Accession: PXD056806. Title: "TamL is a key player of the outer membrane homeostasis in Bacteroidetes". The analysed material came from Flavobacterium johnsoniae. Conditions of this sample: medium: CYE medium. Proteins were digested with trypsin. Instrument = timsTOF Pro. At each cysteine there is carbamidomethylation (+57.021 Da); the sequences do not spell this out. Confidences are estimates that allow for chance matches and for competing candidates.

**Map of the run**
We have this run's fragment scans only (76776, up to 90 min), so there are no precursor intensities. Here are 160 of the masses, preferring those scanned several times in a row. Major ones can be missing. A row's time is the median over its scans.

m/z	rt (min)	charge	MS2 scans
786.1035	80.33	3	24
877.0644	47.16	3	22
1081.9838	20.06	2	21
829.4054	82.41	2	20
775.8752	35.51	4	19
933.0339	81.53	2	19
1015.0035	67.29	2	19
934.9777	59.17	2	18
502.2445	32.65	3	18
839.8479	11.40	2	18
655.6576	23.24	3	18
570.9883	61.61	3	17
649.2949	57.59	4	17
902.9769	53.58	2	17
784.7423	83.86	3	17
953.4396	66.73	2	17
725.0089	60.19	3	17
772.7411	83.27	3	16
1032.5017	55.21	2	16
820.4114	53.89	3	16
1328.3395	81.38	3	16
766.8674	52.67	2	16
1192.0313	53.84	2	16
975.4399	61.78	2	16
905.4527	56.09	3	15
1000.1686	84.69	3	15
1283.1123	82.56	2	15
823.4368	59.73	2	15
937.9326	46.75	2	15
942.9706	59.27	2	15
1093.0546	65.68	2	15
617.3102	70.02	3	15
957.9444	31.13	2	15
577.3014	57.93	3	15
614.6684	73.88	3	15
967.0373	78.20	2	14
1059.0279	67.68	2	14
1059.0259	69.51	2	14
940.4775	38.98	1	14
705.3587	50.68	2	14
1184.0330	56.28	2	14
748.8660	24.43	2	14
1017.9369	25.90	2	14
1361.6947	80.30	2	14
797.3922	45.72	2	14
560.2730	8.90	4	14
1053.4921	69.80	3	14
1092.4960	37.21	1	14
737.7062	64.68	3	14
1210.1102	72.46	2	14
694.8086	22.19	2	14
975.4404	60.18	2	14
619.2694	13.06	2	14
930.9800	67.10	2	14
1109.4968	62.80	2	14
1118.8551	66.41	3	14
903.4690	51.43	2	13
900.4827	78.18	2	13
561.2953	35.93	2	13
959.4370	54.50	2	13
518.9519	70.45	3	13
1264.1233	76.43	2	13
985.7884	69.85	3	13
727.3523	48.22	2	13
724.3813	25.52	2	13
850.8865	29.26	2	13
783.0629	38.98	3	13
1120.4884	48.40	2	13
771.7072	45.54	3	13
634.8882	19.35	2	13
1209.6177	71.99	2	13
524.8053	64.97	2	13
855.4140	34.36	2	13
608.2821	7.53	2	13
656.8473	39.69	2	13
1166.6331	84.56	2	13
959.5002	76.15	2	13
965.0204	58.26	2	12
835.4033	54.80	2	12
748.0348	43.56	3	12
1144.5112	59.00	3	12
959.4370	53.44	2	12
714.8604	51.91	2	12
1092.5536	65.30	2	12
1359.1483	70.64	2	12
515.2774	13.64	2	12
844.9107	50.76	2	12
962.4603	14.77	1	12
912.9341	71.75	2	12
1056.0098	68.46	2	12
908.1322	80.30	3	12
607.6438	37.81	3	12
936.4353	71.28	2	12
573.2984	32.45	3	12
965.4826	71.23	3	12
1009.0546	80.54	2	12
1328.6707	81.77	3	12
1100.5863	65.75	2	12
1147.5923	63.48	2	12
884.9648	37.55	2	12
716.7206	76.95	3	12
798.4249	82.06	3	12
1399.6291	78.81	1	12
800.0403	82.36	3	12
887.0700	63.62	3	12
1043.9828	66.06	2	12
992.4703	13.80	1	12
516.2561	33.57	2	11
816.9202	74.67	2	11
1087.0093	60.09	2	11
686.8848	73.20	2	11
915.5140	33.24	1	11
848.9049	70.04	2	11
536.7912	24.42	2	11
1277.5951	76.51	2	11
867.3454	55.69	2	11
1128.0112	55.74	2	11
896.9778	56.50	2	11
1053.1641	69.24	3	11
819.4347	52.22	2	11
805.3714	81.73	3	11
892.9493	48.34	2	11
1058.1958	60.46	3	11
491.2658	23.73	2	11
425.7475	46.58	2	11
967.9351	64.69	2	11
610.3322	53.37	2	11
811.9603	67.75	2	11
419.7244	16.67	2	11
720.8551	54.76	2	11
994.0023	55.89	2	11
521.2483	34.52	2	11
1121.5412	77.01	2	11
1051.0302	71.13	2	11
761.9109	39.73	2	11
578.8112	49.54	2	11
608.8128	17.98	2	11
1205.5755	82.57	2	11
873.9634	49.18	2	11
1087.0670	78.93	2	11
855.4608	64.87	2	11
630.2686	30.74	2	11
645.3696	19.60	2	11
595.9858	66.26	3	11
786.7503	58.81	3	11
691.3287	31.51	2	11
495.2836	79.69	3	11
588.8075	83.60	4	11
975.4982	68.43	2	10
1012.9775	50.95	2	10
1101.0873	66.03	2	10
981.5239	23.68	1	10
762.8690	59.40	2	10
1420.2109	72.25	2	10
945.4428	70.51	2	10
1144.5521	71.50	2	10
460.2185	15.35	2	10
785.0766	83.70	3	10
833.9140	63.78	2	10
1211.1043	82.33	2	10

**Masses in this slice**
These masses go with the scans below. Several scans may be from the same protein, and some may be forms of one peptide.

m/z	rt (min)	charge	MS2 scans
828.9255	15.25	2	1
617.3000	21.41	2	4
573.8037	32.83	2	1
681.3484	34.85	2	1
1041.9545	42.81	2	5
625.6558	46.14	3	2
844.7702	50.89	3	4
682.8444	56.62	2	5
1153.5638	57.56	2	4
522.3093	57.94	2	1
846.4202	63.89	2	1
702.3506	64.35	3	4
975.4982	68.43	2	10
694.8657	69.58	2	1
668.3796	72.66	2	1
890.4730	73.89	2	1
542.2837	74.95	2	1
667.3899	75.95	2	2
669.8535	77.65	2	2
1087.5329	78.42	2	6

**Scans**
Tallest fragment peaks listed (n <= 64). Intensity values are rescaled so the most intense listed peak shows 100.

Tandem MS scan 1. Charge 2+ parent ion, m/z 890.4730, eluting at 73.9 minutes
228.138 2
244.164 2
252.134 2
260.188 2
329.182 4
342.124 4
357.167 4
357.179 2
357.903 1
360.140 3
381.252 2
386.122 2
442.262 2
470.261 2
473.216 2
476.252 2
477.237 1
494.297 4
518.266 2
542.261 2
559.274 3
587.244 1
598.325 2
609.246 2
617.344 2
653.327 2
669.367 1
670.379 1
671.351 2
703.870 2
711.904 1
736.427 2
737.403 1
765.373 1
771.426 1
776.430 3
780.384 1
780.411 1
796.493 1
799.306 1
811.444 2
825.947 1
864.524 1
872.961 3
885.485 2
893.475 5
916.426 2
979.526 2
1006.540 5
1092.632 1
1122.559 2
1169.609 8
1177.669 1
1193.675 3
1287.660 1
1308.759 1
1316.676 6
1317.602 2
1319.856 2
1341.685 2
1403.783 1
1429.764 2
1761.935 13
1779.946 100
Putative peptide: ETELNTLDKLEAYIK, 0.90
Peaks accounted for:
494.30 y(4)
736.43 y(6) +LE
864.52 y(7) +K
1092.63 y(9) +LD
1193.68 y(10) +T
825.95 y(14)^2+
360.14 b(3) +ETE
473.22 b(4) +L
916.43 b(8)
1403.78 y(12)-NH3
342.12 b(3)-H2O
1779.95 p

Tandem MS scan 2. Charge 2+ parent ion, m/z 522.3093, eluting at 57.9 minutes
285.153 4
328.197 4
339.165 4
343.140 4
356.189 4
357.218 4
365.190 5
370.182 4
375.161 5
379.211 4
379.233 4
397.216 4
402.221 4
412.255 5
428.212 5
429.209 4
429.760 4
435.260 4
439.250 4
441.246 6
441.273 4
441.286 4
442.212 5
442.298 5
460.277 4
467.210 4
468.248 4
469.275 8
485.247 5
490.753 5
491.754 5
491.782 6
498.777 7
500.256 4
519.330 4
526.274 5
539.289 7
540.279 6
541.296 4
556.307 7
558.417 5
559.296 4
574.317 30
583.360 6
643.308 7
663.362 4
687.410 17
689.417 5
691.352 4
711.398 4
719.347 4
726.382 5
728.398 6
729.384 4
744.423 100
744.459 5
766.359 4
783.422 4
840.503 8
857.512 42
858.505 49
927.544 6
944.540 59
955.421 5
Putative peptide: VSIGLNALEK, 0.99
Peaks accounted for:
460.28 y(4)
574.32 y(5) +N
687.41 y(6) +L
744.42 y(7) +G
857.51 y(8) +I
944.54 y(9) +S
357.22 b(4)
556.31 y(5)-H2O
412.26 int. LNAL
428.21 int. NALE

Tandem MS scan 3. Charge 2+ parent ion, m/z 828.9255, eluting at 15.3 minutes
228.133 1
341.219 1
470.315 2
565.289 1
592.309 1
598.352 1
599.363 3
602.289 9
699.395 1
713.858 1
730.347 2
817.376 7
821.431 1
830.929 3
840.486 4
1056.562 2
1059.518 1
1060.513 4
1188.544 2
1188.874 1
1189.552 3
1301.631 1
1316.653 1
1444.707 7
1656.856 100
Putative peptide: unidentified

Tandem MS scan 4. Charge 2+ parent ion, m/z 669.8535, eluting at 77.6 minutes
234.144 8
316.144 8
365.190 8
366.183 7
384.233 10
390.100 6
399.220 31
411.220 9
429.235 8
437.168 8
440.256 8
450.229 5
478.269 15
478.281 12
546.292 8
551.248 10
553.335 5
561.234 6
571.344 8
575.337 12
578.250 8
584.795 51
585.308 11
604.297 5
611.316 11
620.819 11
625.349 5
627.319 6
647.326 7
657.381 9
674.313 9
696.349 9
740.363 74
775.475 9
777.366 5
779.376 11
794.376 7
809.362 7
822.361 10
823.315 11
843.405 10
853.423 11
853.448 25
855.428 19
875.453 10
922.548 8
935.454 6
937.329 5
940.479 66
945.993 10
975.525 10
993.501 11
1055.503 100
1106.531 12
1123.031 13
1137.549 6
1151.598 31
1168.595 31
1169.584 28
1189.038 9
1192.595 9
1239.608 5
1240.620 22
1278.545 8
Putative peptide: VALDSLDFLMSK, 0.99
Peaks accounted for:
234.14 y(2) +SK
365.19 y(3) +M
478.27 y(4) +L
625.35 y(5) +F
740.36 y(6) +D
853.45 y(7) +L
940.48 y(8) +S
1055.50 y(9) +D
1168.60 y(10) +L
584.80 y(10)^2+
1239.61 y(11) +A
399.22 b(4)
1192.60 b(11)
611.32 y(11)-H2O^2+
696.35 b(7)-H2O
429.24 int. LDSL

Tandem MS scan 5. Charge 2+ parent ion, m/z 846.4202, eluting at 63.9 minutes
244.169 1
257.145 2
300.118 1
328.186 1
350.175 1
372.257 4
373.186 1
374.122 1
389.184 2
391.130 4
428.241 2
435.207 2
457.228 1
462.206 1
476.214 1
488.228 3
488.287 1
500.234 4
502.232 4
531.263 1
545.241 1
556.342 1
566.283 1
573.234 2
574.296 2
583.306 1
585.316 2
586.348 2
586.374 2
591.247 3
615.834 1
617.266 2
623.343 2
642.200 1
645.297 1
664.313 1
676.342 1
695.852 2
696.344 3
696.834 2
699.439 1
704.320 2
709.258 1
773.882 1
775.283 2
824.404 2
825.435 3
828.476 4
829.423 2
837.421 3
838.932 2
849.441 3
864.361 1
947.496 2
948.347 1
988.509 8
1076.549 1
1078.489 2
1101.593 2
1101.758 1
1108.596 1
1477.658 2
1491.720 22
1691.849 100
Putative peptide: SITCEICELVDKPK, 0.99
Peaks accounted for:
244.17 y(2) +PK
372.26 y(3) +K
586.35 y(5) +VD
699.44 y(6) +L
828.48 y(7) +E
988.51 y(8) +C
1101.59 y(9) +I
615.83 y(10)^2+ +E
695.85 y(11)^2+ +C
1491.72 y(12) +T
462.21 b(4)
591.25 b(5) +E
704.32 b(6) +I
864.36 b(7) +C
573.23 b(5)-H2O
837.42 p-H2O^2+
328.19 int. LVD
391.13 int. TCE
457.23 int. ELVD
502.23 int. CELV

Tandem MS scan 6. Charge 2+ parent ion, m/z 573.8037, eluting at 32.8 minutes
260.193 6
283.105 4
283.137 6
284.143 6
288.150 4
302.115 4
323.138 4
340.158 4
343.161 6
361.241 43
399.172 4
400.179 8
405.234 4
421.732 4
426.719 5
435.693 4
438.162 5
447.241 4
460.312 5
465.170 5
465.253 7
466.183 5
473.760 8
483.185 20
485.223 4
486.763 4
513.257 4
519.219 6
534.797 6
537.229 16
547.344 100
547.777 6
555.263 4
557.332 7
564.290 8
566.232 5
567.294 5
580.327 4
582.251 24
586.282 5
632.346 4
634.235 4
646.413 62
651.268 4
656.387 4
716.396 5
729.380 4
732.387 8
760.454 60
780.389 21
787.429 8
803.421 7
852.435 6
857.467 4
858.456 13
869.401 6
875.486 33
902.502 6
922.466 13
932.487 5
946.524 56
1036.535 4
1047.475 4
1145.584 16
Putative peptide: EAADNVSVTLK, 0.99
Peaks accounted for:
260.19 y(2) +LK
361.24 y(3) +T
460.31 y(4) +V
547.34 y(5) +S
646.41 y(6) +V
760.45 y(7) +N
875.49 y(8) +D
946.52 y(9) +A
473.76 y(9)^2+
857.47 y(8)-H2O
858.46 y(8)-NH3
465.25 y(9)-NH3^2+
483.19 b(5)-H2O
582.25 b(6)-H2O
869.40 b(9)-H2O
400.18 int. ADNV

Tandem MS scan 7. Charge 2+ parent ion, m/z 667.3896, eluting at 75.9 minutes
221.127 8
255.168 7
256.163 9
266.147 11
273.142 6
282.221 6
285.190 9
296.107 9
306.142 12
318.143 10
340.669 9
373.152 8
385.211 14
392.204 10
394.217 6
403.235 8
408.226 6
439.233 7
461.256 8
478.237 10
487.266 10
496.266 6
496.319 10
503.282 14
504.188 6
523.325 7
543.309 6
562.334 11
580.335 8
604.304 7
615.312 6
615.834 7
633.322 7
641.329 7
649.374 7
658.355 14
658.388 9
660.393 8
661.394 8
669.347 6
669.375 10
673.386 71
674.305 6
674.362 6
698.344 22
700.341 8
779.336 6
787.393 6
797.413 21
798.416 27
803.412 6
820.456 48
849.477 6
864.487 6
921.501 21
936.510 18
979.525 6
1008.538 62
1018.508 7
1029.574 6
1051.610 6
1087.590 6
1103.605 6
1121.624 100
Putative peptide: IVLSTFGLLGEGK, 0.99
Peaks accounted for:
503.28 y(5)
673.39 y(7) +GL
820.46 y(8) +F
921.50 y(9) +T
461.26 y(9)^2+
1008.54 y(10) +S
1121.62 y(11) +L
661.39 b(6)
496.27 y(10)-NH3^2+
1103.61 y(11)-H2O
496.32 b(5)-H2O
658.39 p-H2O^2+

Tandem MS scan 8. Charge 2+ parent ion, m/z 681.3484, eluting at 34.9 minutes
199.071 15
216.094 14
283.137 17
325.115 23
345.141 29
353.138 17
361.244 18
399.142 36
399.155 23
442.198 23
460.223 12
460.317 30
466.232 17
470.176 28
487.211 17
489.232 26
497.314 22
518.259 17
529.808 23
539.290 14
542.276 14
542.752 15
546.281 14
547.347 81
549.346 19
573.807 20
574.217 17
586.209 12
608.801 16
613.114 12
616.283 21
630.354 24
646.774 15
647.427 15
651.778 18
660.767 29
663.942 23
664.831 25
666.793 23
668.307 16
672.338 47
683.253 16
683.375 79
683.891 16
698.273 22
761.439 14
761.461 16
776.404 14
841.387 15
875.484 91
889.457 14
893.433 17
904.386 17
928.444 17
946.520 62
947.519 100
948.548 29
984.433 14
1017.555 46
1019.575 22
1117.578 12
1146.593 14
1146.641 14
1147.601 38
Relative to scan 6, the neutral mass is about 215.09 Da heavier. Shared peaks include scan 6's y(3), y(4), y(5), y(8) and y(9).
Putative peptide: TNEAADNVSVTLK, 0.98
Peaks accounted for:
361.24 y(3) +TLK
460.32 y(4) +V
547.35 y(5) +S
875.48 y(8) +DNV
946.52 y(9) +A
1017.56 y(10) +A
1146.59 y(11) +E
573.81 y(11)^2+
216.09 b(2) +TN
345.14 b(3) +E
487.21 b(5) +AA
199.07 b(2)-NH3
399.16 b(4)-NH3
698.27 b(7)-H2O
984.43 b(10)-NH3
672.34 p-H2O^2+

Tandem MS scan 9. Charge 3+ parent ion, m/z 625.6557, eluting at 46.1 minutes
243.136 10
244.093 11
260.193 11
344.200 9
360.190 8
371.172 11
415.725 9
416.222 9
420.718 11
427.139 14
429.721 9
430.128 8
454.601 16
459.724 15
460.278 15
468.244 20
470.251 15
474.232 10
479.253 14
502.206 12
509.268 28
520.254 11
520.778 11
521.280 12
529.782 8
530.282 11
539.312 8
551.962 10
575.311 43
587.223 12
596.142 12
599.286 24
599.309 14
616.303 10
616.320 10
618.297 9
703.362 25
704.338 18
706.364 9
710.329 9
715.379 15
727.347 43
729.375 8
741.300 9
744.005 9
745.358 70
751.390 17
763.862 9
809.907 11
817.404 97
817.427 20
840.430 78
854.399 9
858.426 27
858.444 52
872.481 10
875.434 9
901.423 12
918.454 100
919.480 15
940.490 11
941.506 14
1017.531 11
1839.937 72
Putative peptide: ELMKDQLVTNQDEALK, 0.99
Peaks accounted for:
260.19 y(2) +LK
460.28 y(4) +EA
575.31 y(5) +D
703.36 y(6) +Q
817.40 y(7) +N
918.45 y(8) +T
459.72 y(8)^2+
1017.53 y(9) +V
509.27 y(9)^2+
751.39 y(13)^2+
243.14 b(2) +EL
745.36 b(6)
858.44 b(7) +L
429.72 b(7)^2+
479.25 b(8)^2+ +V
529.78 b(9)^2+ +T
901.42 y(8)-NH3
599.29 b(5)-H2O
727.35 b(6)-H2O
840.43 b(7)-H2O
420.72 b(7)-H2O^2+
940.49 b(8)-NH3
470.25 b(8)-H2O^2+
520.78 b(9)-H2O^2+
763.86 b(13)-H2O^2+
244.09 int. DQ
521.28 b(9)-H2O^2+ isotope
530.28 b(9)^2+ isotope

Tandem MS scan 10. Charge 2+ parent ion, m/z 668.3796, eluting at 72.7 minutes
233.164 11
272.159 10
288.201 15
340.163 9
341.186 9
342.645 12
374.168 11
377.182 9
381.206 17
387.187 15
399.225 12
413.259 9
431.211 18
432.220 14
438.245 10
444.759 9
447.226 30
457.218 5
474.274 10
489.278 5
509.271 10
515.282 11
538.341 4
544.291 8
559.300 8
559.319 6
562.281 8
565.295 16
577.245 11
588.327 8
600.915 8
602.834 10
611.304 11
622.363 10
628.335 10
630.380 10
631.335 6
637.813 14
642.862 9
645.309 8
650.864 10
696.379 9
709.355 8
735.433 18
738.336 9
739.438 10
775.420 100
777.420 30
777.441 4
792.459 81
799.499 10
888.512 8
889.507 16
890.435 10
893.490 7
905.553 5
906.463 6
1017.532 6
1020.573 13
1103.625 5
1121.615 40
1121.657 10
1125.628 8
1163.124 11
Putative peptide: LTTDLGIIQFSK, 0.99
Peaks accounted for:
381.21 y(3) +FSK
509.27 y(4) +Q
622.36 y(5) +I
735.43 y(6) +I
792.46 y(7) +G
905.55 y(8) +L
1020.57 y(9) +D
1121.62 y(10) +T
431.21 b(4)
544.29 b(5) +L
775.42 y(7)-NH3
888.51 y(8)-NH3
444.76 y(8)-NH3^2+
1103.63 y(10)-H2O
602.83 y(11)-H2O^2+
387.19 int. TDLG
399.23 int. DLGI

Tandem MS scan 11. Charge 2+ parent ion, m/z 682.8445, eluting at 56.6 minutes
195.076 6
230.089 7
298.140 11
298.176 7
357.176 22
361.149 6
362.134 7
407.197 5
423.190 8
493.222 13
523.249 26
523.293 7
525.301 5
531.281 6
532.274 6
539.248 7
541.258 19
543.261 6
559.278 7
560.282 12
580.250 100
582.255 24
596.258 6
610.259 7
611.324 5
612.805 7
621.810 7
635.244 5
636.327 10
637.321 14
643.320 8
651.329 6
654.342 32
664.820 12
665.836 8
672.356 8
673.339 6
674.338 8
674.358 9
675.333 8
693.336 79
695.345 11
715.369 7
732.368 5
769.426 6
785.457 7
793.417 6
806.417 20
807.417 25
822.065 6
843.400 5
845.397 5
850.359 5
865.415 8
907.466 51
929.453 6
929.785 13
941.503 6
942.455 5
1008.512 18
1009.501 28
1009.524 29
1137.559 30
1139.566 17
Putative peptide: NLETTILSSCAR, 0.99
Peaks accounted for:
493.22 y(4)
580.25 y(5) +S
693.34 y(6) +L
806.42 y(7) +I
907.47 y(8) +T
1008.51 y(9) +T
1137.56 y(10) +E
357.18 b(3) +NLE
559.28 b(5) +TT
672.36 b(6) +I
675.33 y(6)-H2O
560.28 y(10)-H2O^2+
541.26 b(5)-H2O
654.34 b(6)-H2O
941.50 b(9)-H2O
531.28 a(5)
674.34 p-NH3^2+

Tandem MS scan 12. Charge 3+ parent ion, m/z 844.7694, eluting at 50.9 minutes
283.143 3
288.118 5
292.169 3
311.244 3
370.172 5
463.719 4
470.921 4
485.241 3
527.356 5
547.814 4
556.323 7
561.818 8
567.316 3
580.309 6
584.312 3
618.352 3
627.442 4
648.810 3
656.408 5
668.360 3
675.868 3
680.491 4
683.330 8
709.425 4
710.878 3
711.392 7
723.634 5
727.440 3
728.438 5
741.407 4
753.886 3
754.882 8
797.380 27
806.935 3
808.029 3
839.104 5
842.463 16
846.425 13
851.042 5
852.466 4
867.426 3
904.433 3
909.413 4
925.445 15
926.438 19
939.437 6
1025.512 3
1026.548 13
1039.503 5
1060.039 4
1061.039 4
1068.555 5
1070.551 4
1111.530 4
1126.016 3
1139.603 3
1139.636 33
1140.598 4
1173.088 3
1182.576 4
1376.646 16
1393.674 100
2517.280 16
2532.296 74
Putative peptide: VKDIVTADPSLPNASVQNGTQYSK, 0.99
Peaks accounted for:
683.33 y(6)
797.38 y(7) +N
925.45 y(8) +Q
1111.53 y(10) +SV
1182.58 y(11) +A
648.81 y(12)^2+ +N
1393.67 y(13) +P
753.89 y(14)^2+ +L
656.41 b(6)
727.44 b(7) +A
842.46 b(8) +D
1026.55 b(10) +PS
1139.64 b(11) +L
675.87 b(13)^2+ +PN
711.39 b(14)^2+ +A
1068.56 b(21)^2+
1376.65 y(13)-NH3
709.43 b(7)-H2O
1060.04 b(21)-NH3^2+
839.10 p-NH3^3+
2532.30 p
283.14 int. PNA
288.12 int. TAD
370.17 int. PNAS
580.31 int. PSLPNA

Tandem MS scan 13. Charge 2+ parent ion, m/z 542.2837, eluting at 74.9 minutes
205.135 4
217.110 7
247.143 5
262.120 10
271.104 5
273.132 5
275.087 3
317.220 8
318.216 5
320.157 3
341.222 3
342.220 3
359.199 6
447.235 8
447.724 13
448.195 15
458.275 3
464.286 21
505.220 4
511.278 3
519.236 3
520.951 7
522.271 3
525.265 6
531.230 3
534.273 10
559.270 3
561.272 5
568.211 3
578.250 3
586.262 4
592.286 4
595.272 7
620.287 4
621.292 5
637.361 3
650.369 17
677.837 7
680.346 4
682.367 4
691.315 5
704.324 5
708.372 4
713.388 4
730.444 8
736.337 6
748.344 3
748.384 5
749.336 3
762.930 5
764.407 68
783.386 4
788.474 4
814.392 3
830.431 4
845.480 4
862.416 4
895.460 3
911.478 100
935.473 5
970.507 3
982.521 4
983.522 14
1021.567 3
Putative peptide: TAFNWFLGK, 0.99
Peaks accounted for:
317.22 y(3) +LGK
464.29 y(4) +F
650.37 y(5) +W
764.41 y(6) +N
911.48 y(7) +F
982.52 y(8) +A
320.16 b(3) +TAF
620.29 b(5) +NW
447.72 y(7)-NH3^2+
749.34 b(6)-H2O
862.42 b(7)-H2O
592.29 a(5)
262.12 int. FN
448.20 int. FNW
519.24 int. AFNW

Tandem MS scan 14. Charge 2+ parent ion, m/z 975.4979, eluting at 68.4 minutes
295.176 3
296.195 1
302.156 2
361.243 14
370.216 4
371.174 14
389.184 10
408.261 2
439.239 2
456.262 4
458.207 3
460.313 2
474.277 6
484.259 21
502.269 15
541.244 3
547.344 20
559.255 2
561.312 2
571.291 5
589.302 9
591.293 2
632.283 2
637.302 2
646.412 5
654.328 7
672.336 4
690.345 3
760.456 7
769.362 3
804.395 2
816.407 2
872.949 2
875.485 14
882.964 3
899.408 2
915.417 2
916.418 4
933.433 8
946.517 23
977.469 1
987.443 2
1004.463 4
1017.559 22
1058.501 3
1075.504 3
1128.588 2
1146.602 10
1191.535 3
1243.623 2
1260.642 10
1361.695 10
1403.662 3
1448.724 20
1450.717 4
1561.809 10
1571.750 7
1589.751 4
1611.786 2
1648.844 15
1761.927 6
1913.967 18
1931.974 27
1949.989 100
Against scan 8, the neutral mass is about 588.30 Da heavier. Recurring here: scan 8's y(3), y(4), y(5), y(8), y(9), y(10) and y(11). Shifted by that mass: scan 8's b(2) to 804.40 (b(8) here), b(3) to 933.43 (b(9) here), b(5) to 1075.50 (b(11) here).
Putative peptide: GMISLSTNEAADNVSVTLK, 0.99
Peaks accounted for:
361.24 y(3) +TLK
460.31 y(4) +V
547.34 y(5) +S
646.41 y(6) +V
760.46 y(7) +N
875.49 y(8) +D
946.52 y(9) +A
1017.56 y(10) +A
1146.60 y(11) +E
1260.64 y(12) +N
1361.70 y(13) +T
1448.72 y(14) +S
1561.81 y(15) +L
1648.84 y(16) +S
1761.93 y(17) +I
302.16 b(3) +GMI
389.18 b(4) +S
502.27 b(5) +L
589.30 b(6) +S
690.35 b(7) +T
804.40 b(8) +N
933.43 b(9) +E
1004.46 b(10) +A
1075.50 b(11) +A
1403.66 b(14) +DNV
1589.75 b(16) +SV
1128.59 y(11)-H2O
1243.62 y(12)-NH3
816.41 y(16)-NH3^2+
872.95 y(17)-NH3^2+
371.17 b(4)-H2O
484.26 b(5)-H2O
571.29 b(6)-H2O
672.34 b(7)-H2O
915.42 b(9)-H2O
916.42 b(9)-NH3
987.44 b(10)-NH3
1571.75 b(16)-H2O
474.28 a(5)
1949.99 p

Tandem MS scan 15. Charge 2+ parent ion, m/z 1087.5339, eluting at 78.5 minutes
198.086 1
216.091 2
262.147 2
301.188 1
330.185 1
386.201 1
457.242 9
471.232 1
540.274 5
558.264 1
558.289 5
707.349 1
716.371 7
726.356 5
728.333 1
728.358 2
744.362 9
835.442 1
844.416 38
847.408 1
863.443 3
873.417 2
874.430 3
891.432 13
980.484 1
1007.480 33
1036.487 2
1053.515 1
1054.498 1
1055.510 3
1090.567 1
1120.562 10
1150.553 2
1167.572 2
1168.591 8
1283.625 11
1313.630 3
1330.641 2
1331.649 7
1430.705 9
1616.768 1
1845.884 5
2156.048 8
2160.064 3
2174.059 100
Putative peptide: ASGLQTWFYLYPNEEISR, 0.99
Peaks accounted for:
262.15 y(2) +SR
844.42 y(7)
1007.48 y(8) +Y
1120.56 y(9) +L
1283.63 y(10) +Y
1430.71 y(11) +F
1616.77 y(12) +W
1845.88 y(14) +QT
457.24 b(5)
558.29 b(6) +T
744.36 b(7) +W
891.43 b(8) +F
1054.50 b(9) +Y
1167.57 b(10) +L
1330.64 b(11) +Y
707.35 y(11)-NH3^2+
198.09 b(3)-H2O
540.27 b(6)-H2O
726.36 b(7)-H2O
873.42 b(8)-H2O
1036.49 b(9)-H2O
1150.55 b(10)-NH3
1313.63 b(11)-NH3
716.37 a(7)
863.44 a(8)
2174.06 p
386.20 int. SGLQ

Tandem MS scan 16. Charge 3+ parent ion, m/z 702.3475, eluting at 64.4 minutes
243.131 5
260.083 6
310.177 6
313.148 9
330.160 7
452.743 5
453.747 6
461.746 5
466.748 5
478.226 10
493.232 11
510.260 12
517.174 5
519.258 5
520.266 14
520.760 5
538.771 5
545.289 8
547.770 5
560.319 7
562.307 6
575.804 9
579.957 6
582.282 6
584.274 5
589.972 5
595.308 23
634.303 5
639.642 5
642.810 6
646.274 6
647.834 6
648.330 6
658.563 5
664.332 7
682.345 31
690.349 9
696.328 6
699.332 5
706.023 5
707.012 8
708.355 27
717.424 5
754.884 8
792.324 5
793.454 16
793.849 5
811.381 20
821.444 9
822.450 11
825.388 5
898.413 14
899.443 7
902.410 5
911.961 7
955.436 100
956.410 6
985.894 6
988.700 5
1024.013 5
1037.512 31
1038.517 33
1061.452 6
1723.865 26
Putative peptide: SDKITYLTDIGSESGDLYK, 0.99
Peaks accounted for:
310.18 y(2) +YK
595.31 y(5) +GDL
682.35 y(6) +S
811.38 y(7) +E
898.41 y(8) +S
955.44 y(9) +G
478.23 y(9)^2+
642.81 y(12)^2+ +TDI
699.33 y(13)^2+ +L
545.29 b(5)
708.36 b(6) +Y
821.44 b(7) +L
461.75 b(8)^2+ +T
1037.51 b(9) +D
519.26 b(9)^2+
575.80 b(10)^2+ +I
647.83 b(12)^2+ +GS
664.33 y(6)-H2O
313.15 b(3)-H2O
690.35 b(6)-H2O
452.74 b(8)-H2O^2+
510.26 b(9)-H2O^2+
493.23 int. YLTD
648.33 b(12)^2+ isotope
1038.52 b(9) isotope

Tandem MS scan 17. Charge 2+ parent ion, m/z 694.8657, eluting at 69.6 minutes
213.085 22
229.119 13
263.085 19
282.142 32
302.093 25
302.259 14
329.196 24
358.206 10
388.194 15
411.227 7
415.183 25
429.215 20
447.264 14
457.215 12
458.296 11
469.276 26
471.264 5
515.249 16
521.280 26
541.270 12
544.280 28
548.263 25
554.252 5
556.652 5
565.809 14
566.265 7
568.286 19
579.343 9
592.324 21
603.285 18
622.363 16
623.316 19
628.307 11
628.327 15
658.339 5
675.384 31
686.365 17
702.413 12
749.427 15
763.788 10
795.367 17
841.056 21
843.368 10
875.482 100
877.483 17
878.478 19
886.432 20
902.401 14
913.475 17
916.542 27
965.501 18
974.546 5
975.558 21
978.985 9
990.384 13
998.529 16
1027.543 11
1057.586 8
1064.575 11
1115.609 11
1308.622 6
Putative peptide: DADLVSIDLNSVK, 0.90
Peaks accounted for:
447.26 y(4)
875.48 y(8)
974.55 y(9) +V
302.09 b(3) +DAD
415.18 b(4) +L
658.34 y(6)-NH3
686.37 p-NH3^2+

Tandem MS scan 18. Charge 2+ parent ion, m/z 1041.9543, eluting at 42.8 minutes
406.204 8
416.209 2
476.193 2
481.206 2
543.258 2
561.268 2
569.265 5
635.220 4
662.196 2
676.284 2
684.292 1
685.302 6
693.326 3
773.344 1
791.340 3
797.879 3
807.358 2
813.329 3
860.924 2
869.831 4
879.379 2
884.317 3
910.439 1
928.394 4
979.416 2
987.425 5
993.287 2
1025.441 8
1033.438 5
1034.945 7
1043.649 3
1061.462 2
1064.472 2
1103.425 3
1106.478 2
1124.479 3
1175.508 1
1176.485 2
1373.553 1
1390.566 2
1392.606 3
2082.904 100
Putative peptide: LNTSYNNTNTFQ[Deamidated]DYGSSR, 0.80; alternatively LNTSYNNTN[Deamidated]TFQDYGSSR, 0.10
The site of the modification is ambiguous.
Peaks accounted for, assuming the first:
406.20 y(4)
569.27 y(5) +Y
684.29 y(6) +D
813.33 y(7) +Q[Deamidated]
1061.46 y(9) +TF
1175.51 y(10) +N
1390.57 y(12) +NT
928.39 y(16)^2+
416.21 b(4)
693.33 b(6) +YN
807.36 b(7) +N
1373.55 y(12)-NH3
561.27 b(5)-H2O
676.28 b(6)-NH3
1106.48 b(10)-NH3
1033.44 p-NH3^2+
2082.90 p

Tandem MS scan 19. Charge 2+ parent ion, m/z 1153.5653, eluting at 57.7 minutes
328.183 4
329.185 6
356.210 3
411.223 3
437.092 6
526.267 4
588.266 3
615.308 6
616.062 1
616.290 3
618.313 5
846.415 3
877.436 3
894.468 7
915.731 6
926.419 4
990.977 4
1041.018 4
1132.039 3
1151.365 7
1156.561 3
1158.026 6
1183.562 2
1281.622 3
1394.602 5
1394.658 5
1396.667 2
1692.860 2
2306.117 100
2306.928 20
Putative peptide: DIVTADPSLPNASVQN[Deamidated]GTQYSK, 0.70; alternatively DIVTADPSLPNASVQ[Deamidated]NGTQYSK, 0.10; alternatively DIVTADPSLPNASVQNGTQ[Deamidated]YSK, 0.10
The site of the modification is ambiguous.
Peaks accounted for, assuming the first:
926.42 y(8)
1183.56 y(11) +ASV
1394.66 y(13) +PN
846.42 y(16)^2+ +PSL
328.18 b(3) +DIV
615.31 b(6) +TAD
1281.62 b(13)
411.22 b(4)-H2O
894.47 b(9)-H2O
2306.12 p

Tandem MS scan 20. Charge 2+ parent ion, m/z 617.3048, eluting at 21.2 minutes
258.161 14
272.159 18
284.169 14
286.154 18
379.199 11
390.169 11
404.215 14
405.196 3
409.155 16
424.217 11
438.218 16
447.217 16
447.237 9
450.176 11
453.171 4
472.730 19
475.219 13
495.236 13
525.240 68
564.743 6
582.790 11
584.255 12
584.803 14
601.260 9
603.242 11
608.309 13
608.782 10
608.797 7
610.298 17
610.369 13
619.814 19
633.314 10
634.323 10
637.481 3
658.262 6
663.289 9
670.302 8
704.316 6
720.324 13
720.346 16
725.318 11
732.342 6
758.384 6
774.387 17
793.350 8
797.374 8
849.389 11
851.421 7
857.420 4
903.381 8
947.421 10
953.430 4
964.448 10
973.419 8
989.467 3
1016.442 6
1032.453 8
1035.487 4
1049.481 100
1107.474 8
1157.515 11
Putative peptide: AISNQSWYHK, 0.99
Peaks accounted for:
284.17 y(2) +HK
447.24 y(3) +Y
633.31 y(4) +W
720.35 y(5) +S
1049.48 y(8) +SNQ
525.24 y(8)^2+
272.16 b(3) +AIS
472.73 y(7)-H2O^2+
1032.45 y(8)-NH3
608.31 p-H2O^2+
608.80 p-NH3^2+

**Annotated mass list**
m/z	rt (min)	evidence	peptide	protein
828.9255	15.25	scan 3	unknown	-
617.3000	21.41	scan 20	AISNQSWYHK	Alpha-glycosyltransferase-like protein Glycosyltransferase family 4 (A5FBU9)
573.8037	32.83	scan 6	EAADNVSVTLK	TonB-dependent siderophore receptor (A5FC34)
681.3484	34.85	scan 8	TNEAADNVSVTLK	TonB-dependent siderophore receptor (A5FC34)
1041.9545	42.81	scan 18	LNTSYNNTNTFQ[Deamidated]DYGSSR (site uncertain)	TonB-dependent siderophore receptor (A5FC34)
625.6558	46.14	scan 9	ELMKDQLVTNQDEALK	TonB-dependent siderophore receptor (A5FC34)
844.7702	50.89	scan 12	VKDIVTADPSLPNASVQNGTQYSK	TonB-dependent siderophore receptor (A5FC34)
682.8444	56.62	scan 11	NLETTILSSCAR	DUF4861 domain-containing protein (A5FF84)
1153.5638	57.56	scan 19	DIVTADPSLPNASVQN[Deamidated]GTQYSK (site uncertain)	TonB-dependent siderophore receptor (A5FC34)
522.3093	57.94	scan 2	VSIGLNALEK	Uncharacterized conserved protein YkwD, contains CAP (CSP/antigen 5/PR1) domain (A0A1M6XVB7)
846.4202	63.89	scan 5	SITCEICELVDKPK	Alpha-glycosyltransferase-like protein Glycosyltransferase family 4 (A5FBU9)
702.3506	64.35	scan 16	SDKITYLTDIGSESGDLYK	DUF4861 domain-containing protein (A5FF84)
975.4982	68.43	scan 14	GMISLSTNEAADNVSVTLK	TonB-dependent siderophore receptor (A5FC34)
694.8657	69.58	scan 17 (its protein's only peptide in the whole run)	DADLVSIDLNSVK	Arginase family enzyme (A0A1M5FPU6) (rests on one peptide)
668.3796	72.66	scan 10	LTTDLGIIQFSK	Alpha-glycosyltransferase-like protein Glycosyltransferase family 4 (A5FBU9)
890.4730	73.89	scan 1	ETELNTLDKLEAYIK	DUF4861 domain-containing protein (A5FF84)
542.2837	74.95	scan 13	TAFNWFLGK	Alpha-glycosyltransferase-like protein Glycosyltransferase family 4 (A5FBU9)
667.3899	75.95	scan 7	IVLSTFGLLGEGK	Alpha-glycosyltransferase-like protein Glycosyltransferase family 4 (A5FBU9)
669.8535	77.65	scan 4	VALDSLDFLMSK	Alpha-glycosyltransferase-like protein Glycosyltransferase family 4 (A5FBU9)
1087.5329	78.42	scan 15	ASGLQTWFYLYPNEEISR	TonB-dependent siderophore receptor (A5FC34)

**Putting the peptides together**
- Scans 1, 11 and 16: 3 peptides of DUF4861 domain-containing protein (Fjoh_3122, A5FF84). These scans cover residues 29-47 and 256-282 of its 283 residues.
- Scans 4, 5, 7, 10, 13 and 20: 6 peptides of Alpha-glycosyltransferase-like protein Glycosyltransferase family 4 (Fjoh_4312, A5FBU9). These scans cover residues 41-54, 194-206, 403-414, 613-624, 633-642 and 681-689 of its 756 residues.
- Scans 6, 8, 9, 12, 14, 15, 18 and 19: 8 peptides of TonB-dependent siderophore receptor (Fjoh_4221, A5FC34). These scans cover residues 31-49, 150-165, 285-302, 403-420 and 637-660 of its 795 residues.